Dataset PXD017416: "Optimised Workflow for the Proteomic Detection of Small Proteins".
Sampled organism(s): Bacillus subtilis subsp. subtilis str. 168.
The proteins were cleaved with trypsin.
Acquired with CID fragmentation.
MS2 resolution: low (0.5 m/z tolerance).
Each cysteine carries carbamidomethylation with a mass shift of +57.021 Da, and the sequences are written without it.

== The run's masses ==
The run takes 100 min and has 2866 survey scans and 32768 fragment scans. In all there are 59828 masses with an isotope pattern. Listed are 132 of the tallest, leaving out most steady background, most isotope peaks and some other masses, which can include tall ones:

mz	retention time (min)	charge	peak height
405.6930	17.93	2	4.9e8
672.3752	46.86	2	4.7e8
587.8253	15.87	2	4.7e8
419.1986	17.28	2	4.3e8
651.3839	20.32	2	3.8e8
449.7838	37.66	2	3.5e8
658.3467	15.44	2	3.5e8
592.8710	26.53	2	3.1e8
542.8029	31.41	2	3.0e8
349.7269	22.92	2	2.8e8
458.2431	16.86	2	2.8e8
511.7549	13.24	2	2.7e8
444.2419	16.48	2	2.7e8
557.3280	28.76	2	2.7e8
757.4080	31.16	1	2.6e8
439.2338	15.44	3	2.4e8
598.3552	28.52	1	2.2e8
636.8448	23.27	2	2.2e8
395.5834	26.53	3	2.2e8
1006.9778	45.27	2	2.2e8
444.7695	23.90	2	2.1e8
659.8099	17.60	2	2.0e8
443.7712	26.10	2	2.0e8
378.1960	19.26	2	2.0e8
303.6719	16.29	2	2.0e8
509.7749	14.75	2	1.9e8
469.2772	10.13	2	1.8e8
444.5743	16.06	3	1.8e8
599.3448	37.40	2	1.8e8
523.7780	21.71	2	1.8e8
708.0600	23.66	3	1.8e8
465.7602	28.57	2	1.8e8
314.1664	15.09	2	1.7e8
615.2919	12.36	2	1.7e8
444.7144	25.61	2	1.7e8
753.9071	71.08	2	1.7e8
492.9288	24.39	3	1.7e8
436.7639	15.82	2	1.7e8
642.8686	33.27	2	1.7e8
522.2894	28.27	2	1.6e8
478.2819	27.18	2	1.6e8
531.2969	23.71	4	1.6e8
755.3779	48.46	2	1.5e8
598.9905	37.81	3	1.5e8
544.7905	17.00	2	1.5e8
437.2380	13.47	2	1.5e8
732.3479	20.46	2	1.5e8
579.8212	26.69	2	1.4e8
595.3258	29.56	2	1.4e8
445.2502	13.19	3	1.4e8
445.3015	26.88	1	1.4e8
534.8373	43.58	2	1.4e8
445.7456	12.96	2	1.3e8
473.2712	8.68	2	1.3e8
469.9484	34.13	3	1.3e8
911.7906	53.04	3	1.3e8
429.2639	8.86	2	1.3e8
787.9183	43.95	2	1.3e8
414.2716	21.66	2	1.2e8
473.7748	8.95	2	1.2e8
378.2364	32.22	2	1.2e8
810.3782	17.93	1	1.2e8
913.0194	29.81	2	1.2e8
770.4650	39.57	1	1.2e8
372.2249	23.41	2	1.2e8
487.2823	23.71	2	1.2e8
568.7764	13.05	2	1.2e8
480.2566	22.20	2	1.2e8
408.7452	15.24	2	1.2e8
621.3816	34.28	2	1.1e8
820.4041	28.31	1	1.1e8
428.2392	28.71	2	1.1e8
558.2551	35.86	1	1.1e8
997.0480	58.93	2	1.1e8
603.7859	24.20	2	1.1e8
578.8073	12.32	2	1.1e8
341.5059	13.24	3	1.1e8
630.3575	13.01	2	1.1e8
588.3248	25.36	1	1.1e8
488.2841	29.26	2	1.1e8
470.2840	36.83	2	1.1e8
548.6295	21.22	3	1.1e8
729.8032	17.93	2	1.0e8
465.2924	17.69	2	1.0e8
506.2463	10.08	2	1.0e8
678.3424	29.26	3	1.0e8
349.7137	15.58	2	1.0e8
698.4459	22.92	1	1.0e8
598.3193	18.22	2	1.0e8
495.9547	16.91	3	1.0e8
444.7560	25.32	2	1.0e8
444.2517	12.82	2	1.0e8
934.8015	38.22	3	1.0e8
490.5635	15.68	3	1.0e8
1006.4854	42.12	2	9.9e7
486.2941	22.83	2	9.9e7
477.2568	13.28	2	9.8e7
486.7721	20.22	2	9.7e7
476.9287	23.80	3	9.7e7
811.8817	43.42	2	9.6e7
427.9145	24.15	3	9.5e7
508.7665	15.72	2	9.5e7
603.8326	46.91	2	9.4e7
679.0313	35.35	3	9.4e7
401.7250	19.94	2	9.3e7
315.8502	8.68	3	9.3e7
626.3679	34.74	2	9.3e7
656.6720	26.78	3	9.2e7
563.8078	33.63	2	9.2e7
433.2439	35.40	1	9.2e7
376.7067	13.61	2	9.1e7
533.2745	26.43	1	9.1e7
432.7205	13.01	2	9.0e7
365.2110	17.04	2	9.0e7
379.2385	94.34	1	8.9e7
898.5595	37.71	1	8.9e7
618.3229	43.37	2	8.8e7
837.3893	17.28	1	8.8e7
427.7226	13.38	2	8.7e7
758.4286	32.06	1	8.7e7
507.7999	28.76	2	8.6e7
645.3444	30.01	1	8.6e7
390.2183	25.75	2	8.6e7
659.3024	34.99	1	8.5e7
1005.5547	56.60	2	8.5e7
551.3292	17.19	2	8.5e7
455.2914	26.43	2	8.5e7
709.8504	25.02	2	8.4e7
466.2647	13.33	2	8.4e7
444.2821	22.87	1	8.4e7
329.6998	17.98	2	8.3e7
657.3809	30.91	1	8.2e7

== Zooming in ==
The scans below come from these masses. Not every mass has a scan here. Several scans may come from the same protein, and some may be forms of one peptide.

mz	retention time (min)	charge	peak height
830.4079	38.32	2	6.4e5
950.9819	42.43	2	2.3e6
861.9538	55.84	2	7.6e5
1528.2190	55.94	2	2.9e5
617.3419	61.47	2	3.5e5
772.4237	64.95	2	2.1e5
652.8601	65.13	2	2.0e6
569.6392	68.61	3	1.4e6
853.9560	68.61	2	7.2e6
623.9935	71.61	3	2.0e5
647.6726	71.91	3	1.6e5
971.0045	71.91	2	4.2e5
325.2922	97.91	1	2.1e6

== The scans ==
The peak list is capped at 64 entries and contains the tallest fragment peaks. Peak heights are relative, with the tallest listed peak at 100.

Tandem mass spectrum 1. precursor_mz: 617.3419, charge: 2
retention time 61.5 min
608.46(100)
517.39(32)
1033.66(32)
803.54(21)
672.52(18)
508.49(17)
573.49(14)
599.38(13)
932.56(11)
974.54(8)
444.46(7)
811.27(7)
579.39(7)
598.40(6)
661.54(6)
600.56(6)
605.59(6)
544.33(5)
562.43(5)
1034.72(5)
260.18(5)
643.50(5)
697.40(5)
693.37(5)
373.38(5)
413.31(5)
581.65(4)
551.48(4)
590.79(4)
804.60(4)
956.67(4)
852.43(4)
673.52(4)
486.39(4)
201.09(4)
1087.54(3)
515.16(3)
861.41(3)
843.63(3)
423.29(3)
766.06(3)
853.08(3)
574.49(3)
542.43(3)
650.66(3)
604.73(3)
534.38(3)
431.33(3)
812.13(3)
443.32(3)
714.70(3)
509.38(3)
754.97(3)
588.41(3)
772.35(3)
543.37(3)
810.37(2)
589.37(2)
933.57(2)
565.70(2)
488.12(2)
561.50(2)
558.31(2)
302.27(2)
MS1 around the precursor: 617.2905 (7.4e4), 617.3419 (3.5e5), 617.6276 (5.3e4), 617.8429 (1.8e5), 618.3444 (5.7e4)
Interpretation: SLTEMVEAILK, 99%
From: Malate dehydrogenase (mdh, P49814)
Peaks accounted for: 302.27 is b3, 373.38 is y3, 413.31 is b4-H2O, 431.33 is b4, 444.46 is y4, 508.49 is y9-H2O++, 517.39 is y9++, 534.38 is a5, 544.33 is b5-H2O, 562.43 is b5, 573.49 is y5, 574.49 is y5 M+1, 608.46 is p-H2O++, 643.50 is b6-H2O, 661.54 is b6, 672.52 is y6, 673.52 is y6 M+1, 772.35 is b7-H2O, 803.54 is y7, 804.60 is y7 M+1, 861.41 is b8, 932.56 is y8, 933.57 is y8 M+1, 974.54 is b9, 1033.66 is y9, 1034.72 is y9 M+1

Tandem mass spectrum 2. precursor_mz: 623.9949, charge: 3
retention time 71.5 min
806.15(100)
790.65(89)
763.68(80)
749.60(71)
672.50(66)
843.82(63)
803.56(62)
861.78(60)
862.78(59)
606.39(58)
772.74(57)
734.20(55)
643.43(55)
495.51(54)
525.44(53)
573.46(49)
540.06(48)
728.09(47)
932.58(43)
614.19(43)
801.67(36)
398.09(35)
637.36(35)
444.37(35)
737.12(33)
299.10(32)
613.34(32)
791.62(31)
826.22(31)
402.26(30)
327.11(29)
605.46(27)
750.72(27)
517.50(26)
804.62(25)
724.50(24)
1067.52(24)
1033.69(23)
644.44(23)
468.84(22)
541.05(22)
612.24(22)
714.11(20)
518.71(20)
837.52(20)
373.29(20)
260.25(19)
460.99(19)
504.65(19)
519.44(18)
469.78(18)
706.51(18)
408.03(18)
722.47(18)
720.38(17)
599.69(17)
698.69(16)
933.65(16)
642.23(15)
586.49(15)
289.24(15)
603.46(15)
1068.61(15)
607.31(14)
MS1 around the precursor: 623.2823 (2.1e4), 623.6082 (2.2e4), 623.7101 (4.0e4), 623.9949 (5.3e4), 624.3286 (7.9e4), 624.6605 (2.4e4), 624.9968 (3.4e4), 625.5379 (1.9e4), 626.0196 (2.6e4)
Relative to scan 1, this peptide measures about 636.29 Da heavier. The peaks in common include scan 1's y3, y4, y5, y6, y7, y8, y9 and y9++. Shifted by that mass: that scan's b4 to 1067.52 (b10 here).
Interpretation: YYAPAASLTEMVEAILK, 99%
From: Malate dehydrogenase (mdh, P49814)
Peaks accounted for: 260.25 is y2, 299.10 is a2, 327.11 is b2, 373.29 is y3, 398.09 is b3, 402.26 is y7++, 444.37 is y4, 460.99 is b9-H2O++, 517.50 is y9++, 525.44 is b10-H2O++, 573.46 is y5, 599.69 is b11++, 637.36 is b6, 672.50 is y6, 714.11 is b13++, 724.50 is b7, 737.12 is y14++, 749.60 is b14++, 772.74 is y15++, 803.56 is y7, 804.62 is y7 M+1, 806.15 is b15++, 837.52 is b8, 932.58 is y8, 933.65 is y8 M+1, 1033.69 is y9, 1067.52 is b10, 1068.61 is b10 M+1

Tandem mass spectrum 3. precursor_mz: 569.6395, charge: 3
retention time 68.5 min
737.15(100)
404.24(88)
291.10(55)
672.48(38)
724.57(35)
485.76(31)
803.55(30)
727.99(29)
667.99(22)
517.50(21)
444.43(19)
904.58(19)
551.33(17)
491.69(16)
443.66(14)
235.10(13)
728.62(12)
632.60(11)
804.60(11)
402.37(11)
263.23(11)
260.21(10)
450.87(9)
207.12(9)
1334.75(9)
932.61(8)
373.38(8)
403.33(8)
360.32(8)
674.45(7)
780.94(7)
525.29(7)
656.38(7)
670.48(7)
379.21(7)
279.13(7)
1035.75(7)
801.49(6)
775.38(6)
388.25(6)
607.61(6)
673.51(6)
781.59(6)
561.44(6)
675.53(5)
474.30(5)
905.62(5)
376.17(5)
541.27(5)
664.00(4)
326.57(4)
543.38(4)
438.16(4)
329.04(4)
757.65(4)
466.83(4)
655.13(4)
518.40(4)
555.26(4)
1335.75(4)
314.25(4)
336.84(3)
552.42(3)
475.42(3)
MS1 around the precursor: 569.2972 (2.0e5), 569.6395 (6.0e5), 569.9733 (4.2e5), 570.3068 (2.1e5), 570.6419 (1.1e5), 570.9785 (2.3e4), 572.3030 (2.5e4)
Against scan 2, this peptide measures about 163.07 Da lighter. Shared peaks include scan 2's y3, y4, y6, y7, y7++, y8, y9++ and y14++. Moved by the same mass: scan 2's b3 to 235.10 (b2 here), b6 to 474.30 (b5 here), b7 to 561.44 (b6 here), b8 to 674.45 (b7 here), b10 to 904.58 (b9 here).
Interpretation: YAPAASLTEMVEAILK, 99%
From: Malate dehydrogenase (mdh, P49814)
Peaks accounted for: 207.12 is a2, 235.10 is b2, 260.21 is y2, 314.25 is b3-H2O, 336.84 is y6++, 373.38 is y3, 388.25 is b8++, 402.37 is y7++, 443.66 is b9-H2O++, 444.43 is y4, 466.83 is y8++, 474.30 is b5, 517.50 is y9++, 543.38 is b6-H2O, 561.44 is b6, 632.60 is b12++, 656.38 is b7-H2O, 667.99 is b13++, 672.48 is y6, 673.51 is y6 M+1, 674.45 is b7, 724.57 is b14++, 727.99 is y14-H2O++, 737.15 is y14++, 775.38 is b8, 780.94 is b15++, 803.55 is y7, 804.60 is y7 M+1, 904.58 is b9, 905.62 is b9 M+1, 932.61 is y8, 1334.75 is b13, 1335.75 is b13 M+1

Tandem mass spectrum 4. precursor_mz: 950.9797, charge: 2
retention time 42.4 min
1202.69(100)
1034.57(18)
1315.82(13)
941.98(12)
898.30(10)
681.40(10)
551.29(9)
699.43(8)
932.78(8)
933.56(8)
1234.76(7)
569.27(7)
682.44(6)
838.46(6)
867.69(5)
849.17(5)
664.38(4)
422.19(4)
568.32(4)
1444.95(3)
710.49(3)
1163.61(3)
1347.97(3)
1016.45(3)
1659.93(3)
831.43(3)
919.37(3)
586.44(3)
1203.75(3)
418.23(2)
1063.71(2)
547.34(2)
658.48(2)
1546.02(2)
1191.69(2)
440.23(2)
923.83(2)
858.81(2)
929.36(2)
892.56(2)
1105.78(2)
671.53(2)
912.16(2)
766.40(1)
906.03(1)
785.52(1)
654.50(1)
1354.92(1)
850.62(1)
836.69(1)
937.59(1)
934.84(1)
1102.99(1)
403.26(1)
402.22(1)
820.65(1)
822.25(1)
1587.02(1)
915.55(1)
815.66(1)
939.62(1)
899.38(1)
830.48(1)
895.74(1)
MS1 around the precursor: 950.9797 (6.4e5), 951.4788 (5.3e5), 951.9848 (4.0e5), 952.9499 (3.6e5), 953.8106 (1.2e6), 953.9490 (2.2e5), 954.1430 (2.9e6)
Interpretation: QLNTEIPAPVQYERGW, 99%
From: NADPH dehydrogenase (namA, P54550)
Peaks accounted for: 418.23 is y3, 547.34 is y4, 568.32 is b5-H2O, 569.27 is b5-NH3, 586.44 is b5, 658.48 is y11++, 681.40 is b6-H2O, 699.43 is b6, 710.49 is y5, 838.46 is y6, 849.17 is b15++, 867.69 is b8, 937.59 is y7, 941.98 is p-H2O++, 1016.45 is y8-H2O, 1034.57 is y8, 1063.71 is b10, 1202.69 is y10, 1203.75 is y10 M+1, 1315.82 is y11, 1444.95 is y12, 1546.02 is y13, 1659.93 is y14

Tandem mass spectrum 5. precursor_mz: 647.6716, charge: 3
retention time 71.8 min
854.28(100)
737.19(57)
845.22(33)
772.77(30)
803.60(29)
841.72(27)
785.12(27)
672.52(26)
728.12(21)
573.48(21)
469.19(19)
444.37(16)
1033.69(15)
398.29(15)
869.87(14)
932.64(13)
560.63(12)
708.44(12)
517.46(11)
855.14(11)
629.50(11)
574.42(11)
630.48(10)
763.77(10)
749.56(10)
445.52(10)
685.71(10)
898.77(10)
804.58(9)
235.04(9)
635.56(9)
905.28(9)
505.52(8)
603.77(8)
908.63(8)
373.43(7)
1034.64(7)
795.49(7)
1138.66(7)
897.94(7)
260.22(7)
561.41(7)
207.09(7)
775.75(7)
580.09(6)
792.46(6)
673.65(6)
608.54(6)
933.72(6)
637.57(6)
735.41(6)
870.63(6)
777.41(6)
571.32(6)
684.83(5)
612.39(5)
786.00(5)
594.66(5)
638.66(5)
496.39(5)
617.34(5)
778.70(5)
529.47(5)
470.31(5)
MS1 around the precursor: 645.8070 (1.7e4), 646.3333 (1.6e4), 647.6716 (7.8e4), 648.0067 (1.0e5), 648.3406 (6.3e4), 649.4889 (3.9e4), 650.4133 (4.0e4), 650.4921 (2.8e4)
Against scan 2, this peptide measures about 71.03 Da heavier. The peaks in common include that scan's y5, y6, y7, y8, y9, y9++, y14++ and y15++. Shifted by that mass: that scan's b2 to 398.29 (b3 here), b3 to 469.19 (b4 here), b6 to 708.44 (b7 here), b7 to 795.49 (b8 here), b8 to 908.63 (b9 here).
Interpretation: AYYAPAASLTEMVEAILK, 99%
From: Malate dehydrogenase (mdh, P49814)
Peaks accounted for: 260.22 is y2, 373.43 is y3, 398.29 is b3, 444.37 is y4, 469.19 is b4, 470.31 is b4 M+1, 496.39 is b10-H2O++, 505.52 is b10++, 517.46 is y9++, 573.48 is y5, 574.42 is y5 M+1, 608.54 is y11-H2O++, 635.56 is b12++, 672.52 is y6, 673.65 is y6 M+1, 708.44 is b7, 728.12 is y14-H2O++, 737.19 is y14++, 749.56 is b14++, 763.77 is y15-H2O++, 772.77 is y15++, 777.41 is b8-H2O, 785.12 is b15++, 795.49 is b8, 803.60 is y7, 804.58 is y7 M+1, 841.72 is b16++, 845.22 is y16-H2O++, 854.28 is y16++, 908.63 is b9, 932.64 is y8, 933.72 is y8 M+1, 1033.69 is y9, 1034.64 is y9 M+1, 1138.66 is b11

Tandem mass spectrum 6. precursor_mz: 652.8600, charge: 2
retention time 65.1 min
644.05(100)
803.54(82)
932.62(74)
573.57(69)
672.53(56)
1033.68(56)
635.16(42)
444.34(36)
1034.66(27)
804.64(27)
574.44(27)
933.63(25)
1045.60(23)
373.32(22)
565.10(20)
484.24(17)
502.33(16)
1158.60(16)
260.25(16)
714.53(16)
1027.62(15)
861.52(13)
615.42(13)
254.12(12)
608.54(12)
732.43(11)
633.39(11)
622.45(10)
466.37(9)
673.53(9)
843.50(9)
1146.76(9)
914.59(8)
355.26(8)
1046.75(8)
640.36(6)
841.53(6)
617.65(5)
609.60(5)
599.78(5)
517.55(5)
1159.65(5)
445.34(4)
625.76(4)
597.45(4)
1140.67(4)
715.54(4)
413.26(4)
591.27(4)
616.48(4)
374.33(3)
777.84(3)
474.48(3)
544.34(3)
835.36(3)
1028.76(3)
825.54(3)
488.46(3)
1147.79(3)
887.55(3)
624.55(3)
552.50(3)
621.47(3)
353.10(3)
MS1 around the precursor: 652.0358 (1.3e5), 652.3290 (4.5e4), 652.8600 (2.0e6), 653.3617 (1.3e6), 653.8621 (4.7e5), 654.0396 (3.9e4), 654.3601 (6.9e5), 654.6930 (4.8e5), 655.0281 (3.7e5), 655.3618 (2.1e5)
Compared with scan 1, the neutral mass is about 71.04 Da heavier. Recurring here: scan 1's y4, y5, y6, y7, y8, y9 and y9++. Moved by the same mass: scan 1's b4 to 502.33 (b5 here), b5 to 633.39 (b6 here), b6 to 732.43 (b7 here), b9 to 1045.60 (b10 here).
Interpretation: ASLTEMVEAILK, 99%
From: Malate dehydrogenase (mdh, P49814)
Peaks accounted for: 254.12 is b3-H2O, 260.25 is y2, 355.26 is b4-H2O, 373.32 is b4 or y3, 444.34 is y4, 445.34 is y4 M+1, 474.48 is a5, 484.24 is b5-H2O, 502.33 is b5, 517.55 is y9++, 565.10 is y10-H2O++, 573.57 is y5, 574.44 is y5 M+1, 608.54 is y11-H2O++, 615.42 is b6-H2O, 616.48 is b6-H2O M+1, 617.65 is y11++, 633.39 is b6, 644.05 is p-H2O++, 672.53 is y6, 673.53 is y6 M+1, 714.53 is b7-H2O, 715.54 is b7-H2O M+1, 732.43 is b7, 803.54 is y7, 804.64 is y7 M+1, 843.50 is b8-H2O, 861.52 is b8, 914.59 is y8-H2O or b9-H2O, 932.62 is y8, 933.63 is y8 M+1, 1027.62 is b10-H2O, 1028.76 is b10-H2O M+1, 1033.68 is y9, 1034.66 is y9 M+1, 1045.60 is b10, 1046.75 is b10 M+1, 1140.67 is b11-H2O, 1146.76 is y10, 1147.79 is y10 M+1, 1158.60 is b11, 1159.65 is b11 M+1

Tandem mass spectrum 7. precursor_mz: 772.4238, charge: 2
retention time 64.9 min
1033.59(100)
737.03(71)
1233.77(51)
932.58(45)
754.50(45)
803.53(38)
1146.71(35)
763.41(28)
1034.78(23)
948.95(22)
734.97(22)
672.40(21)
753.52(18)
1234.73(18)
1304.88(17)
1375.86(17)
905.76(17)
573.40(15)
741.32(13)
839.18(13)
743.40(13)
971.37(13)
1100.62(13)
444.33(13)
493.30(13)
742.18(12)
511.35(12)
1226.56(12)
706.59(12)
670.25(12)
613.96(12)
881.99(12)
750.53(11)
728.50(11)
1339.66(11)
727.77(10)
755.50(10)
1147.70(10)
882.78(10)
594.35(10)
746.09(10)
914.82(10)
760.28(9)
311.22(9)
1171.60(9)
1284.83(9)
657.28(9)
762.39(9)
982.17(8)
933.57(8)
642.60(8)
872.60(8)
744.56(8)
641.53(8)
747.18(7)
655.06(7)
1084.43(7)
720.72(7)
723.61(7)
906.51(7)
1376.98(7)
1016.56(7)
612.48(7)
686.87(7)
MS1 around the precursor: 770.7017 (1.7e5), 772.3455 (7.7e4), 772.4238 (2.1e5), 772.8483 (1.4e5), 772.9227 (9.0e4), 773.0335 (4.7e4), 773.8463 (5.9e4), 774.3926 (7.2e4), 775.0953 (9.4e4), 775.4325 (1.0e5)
Against scan 3, this peptide measures about 163.06 Da lighter. Recurring here: scan 3's y4, y6, y7, y8 and y14++. Shifted by that mass: scan 3's b5 to 311.22 (b4 here), b7 to 511.35 (b6 here), b8 to 612.48 (b7 here), b9 to 741.32 (b8 here), b13 to 1171.60 (b12 here).
Interpretation: APAASLTEMVEAILK, 99%
From: Malate dehydrogenase (mdh, P49814)
Peaks accounted for: 311.22 is b4, 444.33 is y4, 493.30 is b6-H2O, 511.35 is b6, 573.40 is y5, 594.35 is b7-H2O, 612.48 is b7, 672.40 is y6, 723.61 is b8-H2O, 737.03 is y14++, 741.32 is b8, 763.41 is p-H2O++, 803.53 is y7, 872.60 is b9, 932.58 is y8, 933.57 is y8 M+1, 1016.56 is y9-NH3, 1033.59 is y9, 1034.78 is y9 M+1, 1100.62 is b11, 1146.71 is y10, 1147.70 is y10 M+1, 1171.60 is b12, 1233.77 is y11, 1234.73 is y11 M+1, 1284.83 is b13, 1304.88 is y12, 1375.86 is y13, 1376.98 is y13 M+1

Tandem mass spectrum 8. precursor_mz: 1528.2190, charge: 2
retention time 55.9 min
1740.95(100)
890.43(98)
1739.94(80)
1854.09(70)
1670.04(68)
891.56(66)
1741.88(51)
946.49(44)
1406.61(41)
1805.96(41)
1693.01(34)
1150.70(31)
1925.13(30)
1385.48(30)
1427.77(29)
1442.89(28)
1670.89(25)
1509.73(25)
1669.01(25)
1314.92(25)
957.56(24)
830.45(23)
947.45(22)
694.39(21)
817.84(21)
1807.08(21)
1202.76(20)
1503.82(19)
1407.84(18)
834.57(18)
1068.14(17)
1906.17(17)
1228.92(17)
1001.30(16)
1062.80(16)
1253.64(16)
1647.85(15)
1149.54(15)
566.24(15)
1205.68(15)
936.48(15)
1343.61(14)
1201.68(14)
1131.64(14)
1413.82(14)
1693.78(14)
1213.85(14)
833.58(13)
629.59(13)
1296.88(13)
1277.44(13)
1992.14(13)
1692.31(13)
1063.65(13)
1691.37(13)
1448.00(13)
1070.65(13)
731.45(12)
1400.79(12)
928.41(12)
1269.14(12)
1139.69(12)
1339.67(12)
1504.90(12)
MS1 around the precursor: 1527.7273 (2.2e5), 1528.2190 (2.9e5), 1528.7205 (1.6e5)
Interpretation: AELEGDIFAPSAIAFDEQSATPVEMSAEK selected as M+2, 80% or AELEGDIFAPSAIAFDEQ[Deamidated]SATPVEMSAEK selected as M+1, 10%
Deamidation and a 13C precursor both add about 1 Da.
From: NADPH dehydrogenase (namA, P54550)
Peaks accounted for under the best match: 694.39 is y6, 890.43 is y8, 891.56 is y8 M+1, 928.41 is b9-H2O, 946.49 is b9, 947.45 is b9 M+1, 1062.80 is y10, 1063.65 is y10 M+1, 1131.64 is y11-H2O, 1149.54 is y11, 1201.68 is b12, 1277.44 is y12 or y24++, 1314.92 is b13, 1385.48 is b14, 1406.61 is y13, 1503.82 is y14-H2O, 1504.90 is y14-H2O M+1, 1647.85 is b16, 1669.01 is y15, 1739.94 is y16, 1740.95 is y16 M+1, 1992.14 is b19

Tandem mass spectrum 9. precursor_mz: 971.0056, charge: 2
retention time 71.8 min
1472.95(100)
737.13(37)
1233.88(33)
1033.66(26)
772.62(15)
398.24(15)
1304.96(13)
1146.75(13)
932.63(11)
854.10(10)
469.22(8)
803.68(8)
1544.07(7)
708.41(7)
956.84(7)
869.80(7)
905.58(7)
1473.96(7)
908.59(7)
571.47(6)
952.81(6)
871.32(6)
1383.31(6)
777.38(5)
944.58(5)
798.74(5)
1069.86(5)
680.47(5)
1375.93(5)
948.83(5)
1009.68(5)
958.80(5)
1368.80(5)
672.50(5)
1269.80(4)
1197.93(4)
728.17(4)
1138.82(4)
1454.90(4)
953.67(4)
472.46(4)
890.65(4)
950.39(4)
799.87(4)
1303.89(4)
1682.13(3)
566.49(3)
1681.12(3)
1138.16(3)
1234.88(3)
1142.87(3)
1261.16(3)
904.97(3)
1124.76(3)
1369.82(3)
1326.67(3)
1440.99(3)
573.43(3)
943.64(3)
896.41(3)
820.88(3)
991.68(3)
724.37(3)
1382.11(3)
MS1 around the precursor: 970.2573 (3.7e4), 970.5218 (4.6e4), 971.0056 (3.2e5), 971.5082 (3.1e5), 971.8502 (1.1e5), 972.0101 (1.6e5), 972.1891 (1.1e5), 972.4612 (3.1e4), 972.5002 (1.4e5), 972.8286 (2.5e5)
The same neutral mass as scan 5, at another charge and at about the same time. Shared peaks include that scan's y5, y6, y7, y8, y9, y14++, y15++ and y16++.
Interpretation: AYYAPAASLTEMVEAILK, 99%
From: Malate dehydrogenase (mdh, P49814)
Peaks accounted for: 398.24 is b3, 469.22 is b4, 566.49 is b5, 573.43 is y5, 672.50 is y6, 680.47 is a7, 708.41 is b7, 737.13 is y14++, 772.62 is y15++, 777.38 is b8-H2O, 803.68 is y7, 854.10 is y16++, 890.65 is b9-H2O, 908.59 is b9, 932.63 is y8, 991.68 is b10-H2O, 1009.68 is b10, 1033.66 is y9, 1146.75 is y10, 1233.88 is y11, 1234.88 is y11 M+1, 1269.80 is b12, 1304.96 is y12, 1368.80 is b13, 1369.82 is b13 M+1, 1375.93 is y13, 1454.90 is y14-H2O, 1472.95 is y14, 1473.96 is y14 M+1, 1544.07 is y15

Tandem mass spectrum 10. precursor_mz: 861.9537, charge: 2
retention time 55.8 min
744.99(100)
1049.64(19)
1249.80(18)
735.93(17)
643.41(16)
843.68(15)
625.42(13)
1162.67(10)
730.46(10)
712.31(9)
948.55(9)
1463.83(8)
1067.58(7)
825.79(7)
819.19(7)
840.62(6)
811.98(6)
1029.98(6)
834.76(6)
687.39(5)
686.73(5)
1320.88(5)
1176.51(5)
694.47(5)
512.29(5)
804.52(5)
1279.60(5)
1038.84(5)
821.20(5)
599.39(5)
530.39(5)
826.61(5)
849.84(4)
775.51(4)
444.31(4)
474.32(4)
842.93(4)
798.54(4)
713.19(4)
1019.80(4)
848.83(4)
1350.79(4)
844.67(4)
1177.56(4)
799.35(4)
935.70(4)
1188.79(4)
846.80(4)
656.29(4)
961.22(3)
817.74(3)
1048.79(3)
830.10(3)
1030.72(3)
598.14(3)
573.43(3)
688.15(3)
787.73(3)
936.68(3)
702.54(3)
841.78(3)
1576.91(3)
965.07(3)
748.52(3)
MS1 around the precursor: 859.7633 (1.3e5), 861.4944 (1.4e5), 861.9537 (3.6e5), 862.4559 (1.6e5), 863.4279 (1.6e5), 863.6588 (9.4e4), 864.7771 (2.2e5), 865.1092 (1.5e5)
Against scan 3, the neutral mass is about 16.00 Da heavier. The peaks in common include scan 3's b5, b8 and y4. Moved by the same mass, divided by the ion's charge: scan 3's b13 to 1350.79, y8 to 948.55, y14++ to 744.99.
Interpretation: YAPAASLTEM[Oxidation]VEAILK, 99%
From: Malate dehydrogenase (mdh, P49814)
Peaks accounted for: 444.31 is y4, 474.32 is b5, 573.43 is y5, 625.42 is y11++, 656.29 is b7-H2O, 735.93 is y14-H2O++, 744.99 is y14++, 775.51 is b8, 948.55 is y8, 1049.64 is y9, 1162.67 is y10, 1249.80 is y11, 1279.60 is b12, 1320.88 is y12, 1350.79 is b13, 1463.83 is b14, 1576.91 is b15

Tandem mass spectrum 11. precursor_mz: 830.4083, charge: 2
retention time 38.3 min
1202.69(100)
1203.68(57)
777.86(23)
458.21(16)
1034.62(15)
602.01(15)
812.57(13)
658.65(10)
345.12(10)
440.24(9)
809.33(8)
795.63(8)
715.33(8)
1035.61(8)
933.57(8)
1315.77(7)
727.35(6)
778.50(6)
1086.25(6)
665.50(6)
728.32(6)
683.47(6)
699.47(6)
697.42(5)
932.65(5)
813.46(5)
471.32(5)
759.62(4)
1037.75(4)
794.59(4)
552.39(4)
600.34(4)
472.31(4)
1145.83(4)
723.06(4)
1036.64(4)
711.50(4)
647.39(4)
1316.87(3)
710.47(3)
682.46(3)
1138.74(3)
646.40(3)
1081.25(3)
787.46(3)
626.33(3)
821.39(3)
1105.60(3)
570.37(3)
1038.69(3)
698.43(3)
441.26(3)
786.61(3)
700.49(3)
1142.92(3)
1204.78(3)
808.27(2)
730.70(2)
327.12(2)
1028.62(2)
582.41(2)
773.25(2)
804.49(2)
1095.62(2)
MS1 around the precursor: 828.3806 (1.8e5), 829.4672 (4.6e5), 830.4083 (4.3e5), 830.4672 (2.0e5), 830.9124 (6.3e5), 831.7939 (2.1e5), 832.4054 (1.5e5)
Relative to scan 4, the neutral mass is about 241.14 Da lighter. The peaks in common include that scan's y5, y8, y10, y11 and y11++. Shifted by that mass: that scan's b5 to 345.12 (b3 here), b6 to 458.21 (b4 here), b8 to 626.33 (b6 here).
Interpretation: NTEIPAPVQYERGW, 99%
From: NADPH dehydrogenase (namA, P54550)
Peaks accounted for: 327.12 is b3-H2O, 345.12 is b3, 440.24 is b4-H2O, 458.21 is b4, 602.01 is y10++, 626.33 is b6, 658.65 is y11++, 710.47 is y5, 804.49 is b8-H2O, 932.65 is b9-H2O, 933.57 is b9-NH3, 1034.62 is y8, 1035.61 is y8 M+1, 1095.62 is b10-H2O, 1105.60 is y9, 1202.69 is y10, 1203.68 is y10 M+1, 1315.77 is y11, 1316.87 is y11 M+1

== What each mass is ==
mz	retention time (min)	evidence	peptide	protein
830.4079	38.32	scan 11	NTEIPAPVQYERGW	namA
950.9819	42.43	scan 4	QLNTEIPAPVQYERGW	namA
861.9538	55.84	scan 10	YAPAASLTEM[Oxidation]VEAILK	mdh
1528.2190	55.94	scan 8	AELEGDIFAPSAIAFDEQSATPVEMSAEK selected as M+2 (uncertain)	namA
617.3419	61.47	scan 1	SLTEMVEAILK	mdh
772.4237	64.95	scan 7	APAASLTEMVEAILK	mdh
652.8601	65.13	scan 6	ASLTEMVEAILK	mdh
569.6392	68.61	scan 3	YAPAASLTEMVEAILK	mdh
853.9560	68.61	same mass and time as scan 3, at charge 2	YAPAASLTEMVEAILK	mdh
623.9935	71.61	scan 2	YYAPAASLTEMVEAILK	mdh
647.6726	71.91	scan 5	AYYAPAASLTEMVEAILK	mdh
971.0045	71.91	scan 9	AYYAPAASLTEMVEAILK	mdh
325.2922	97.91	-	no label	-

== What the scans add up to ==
- Scans 1, 2, 3, 5, 6, 7, 9 and 10: 6 peptides of Malate dehydrogenase (mdh, P49814). These scans cover residues 230-247 of its 312 residues.
- Scans 4, 8 and 11: 3 peptides of NADPH dehydrogenase (namA, P54550). These scans cover residues 110-138 and 323-338 of its 338 residues.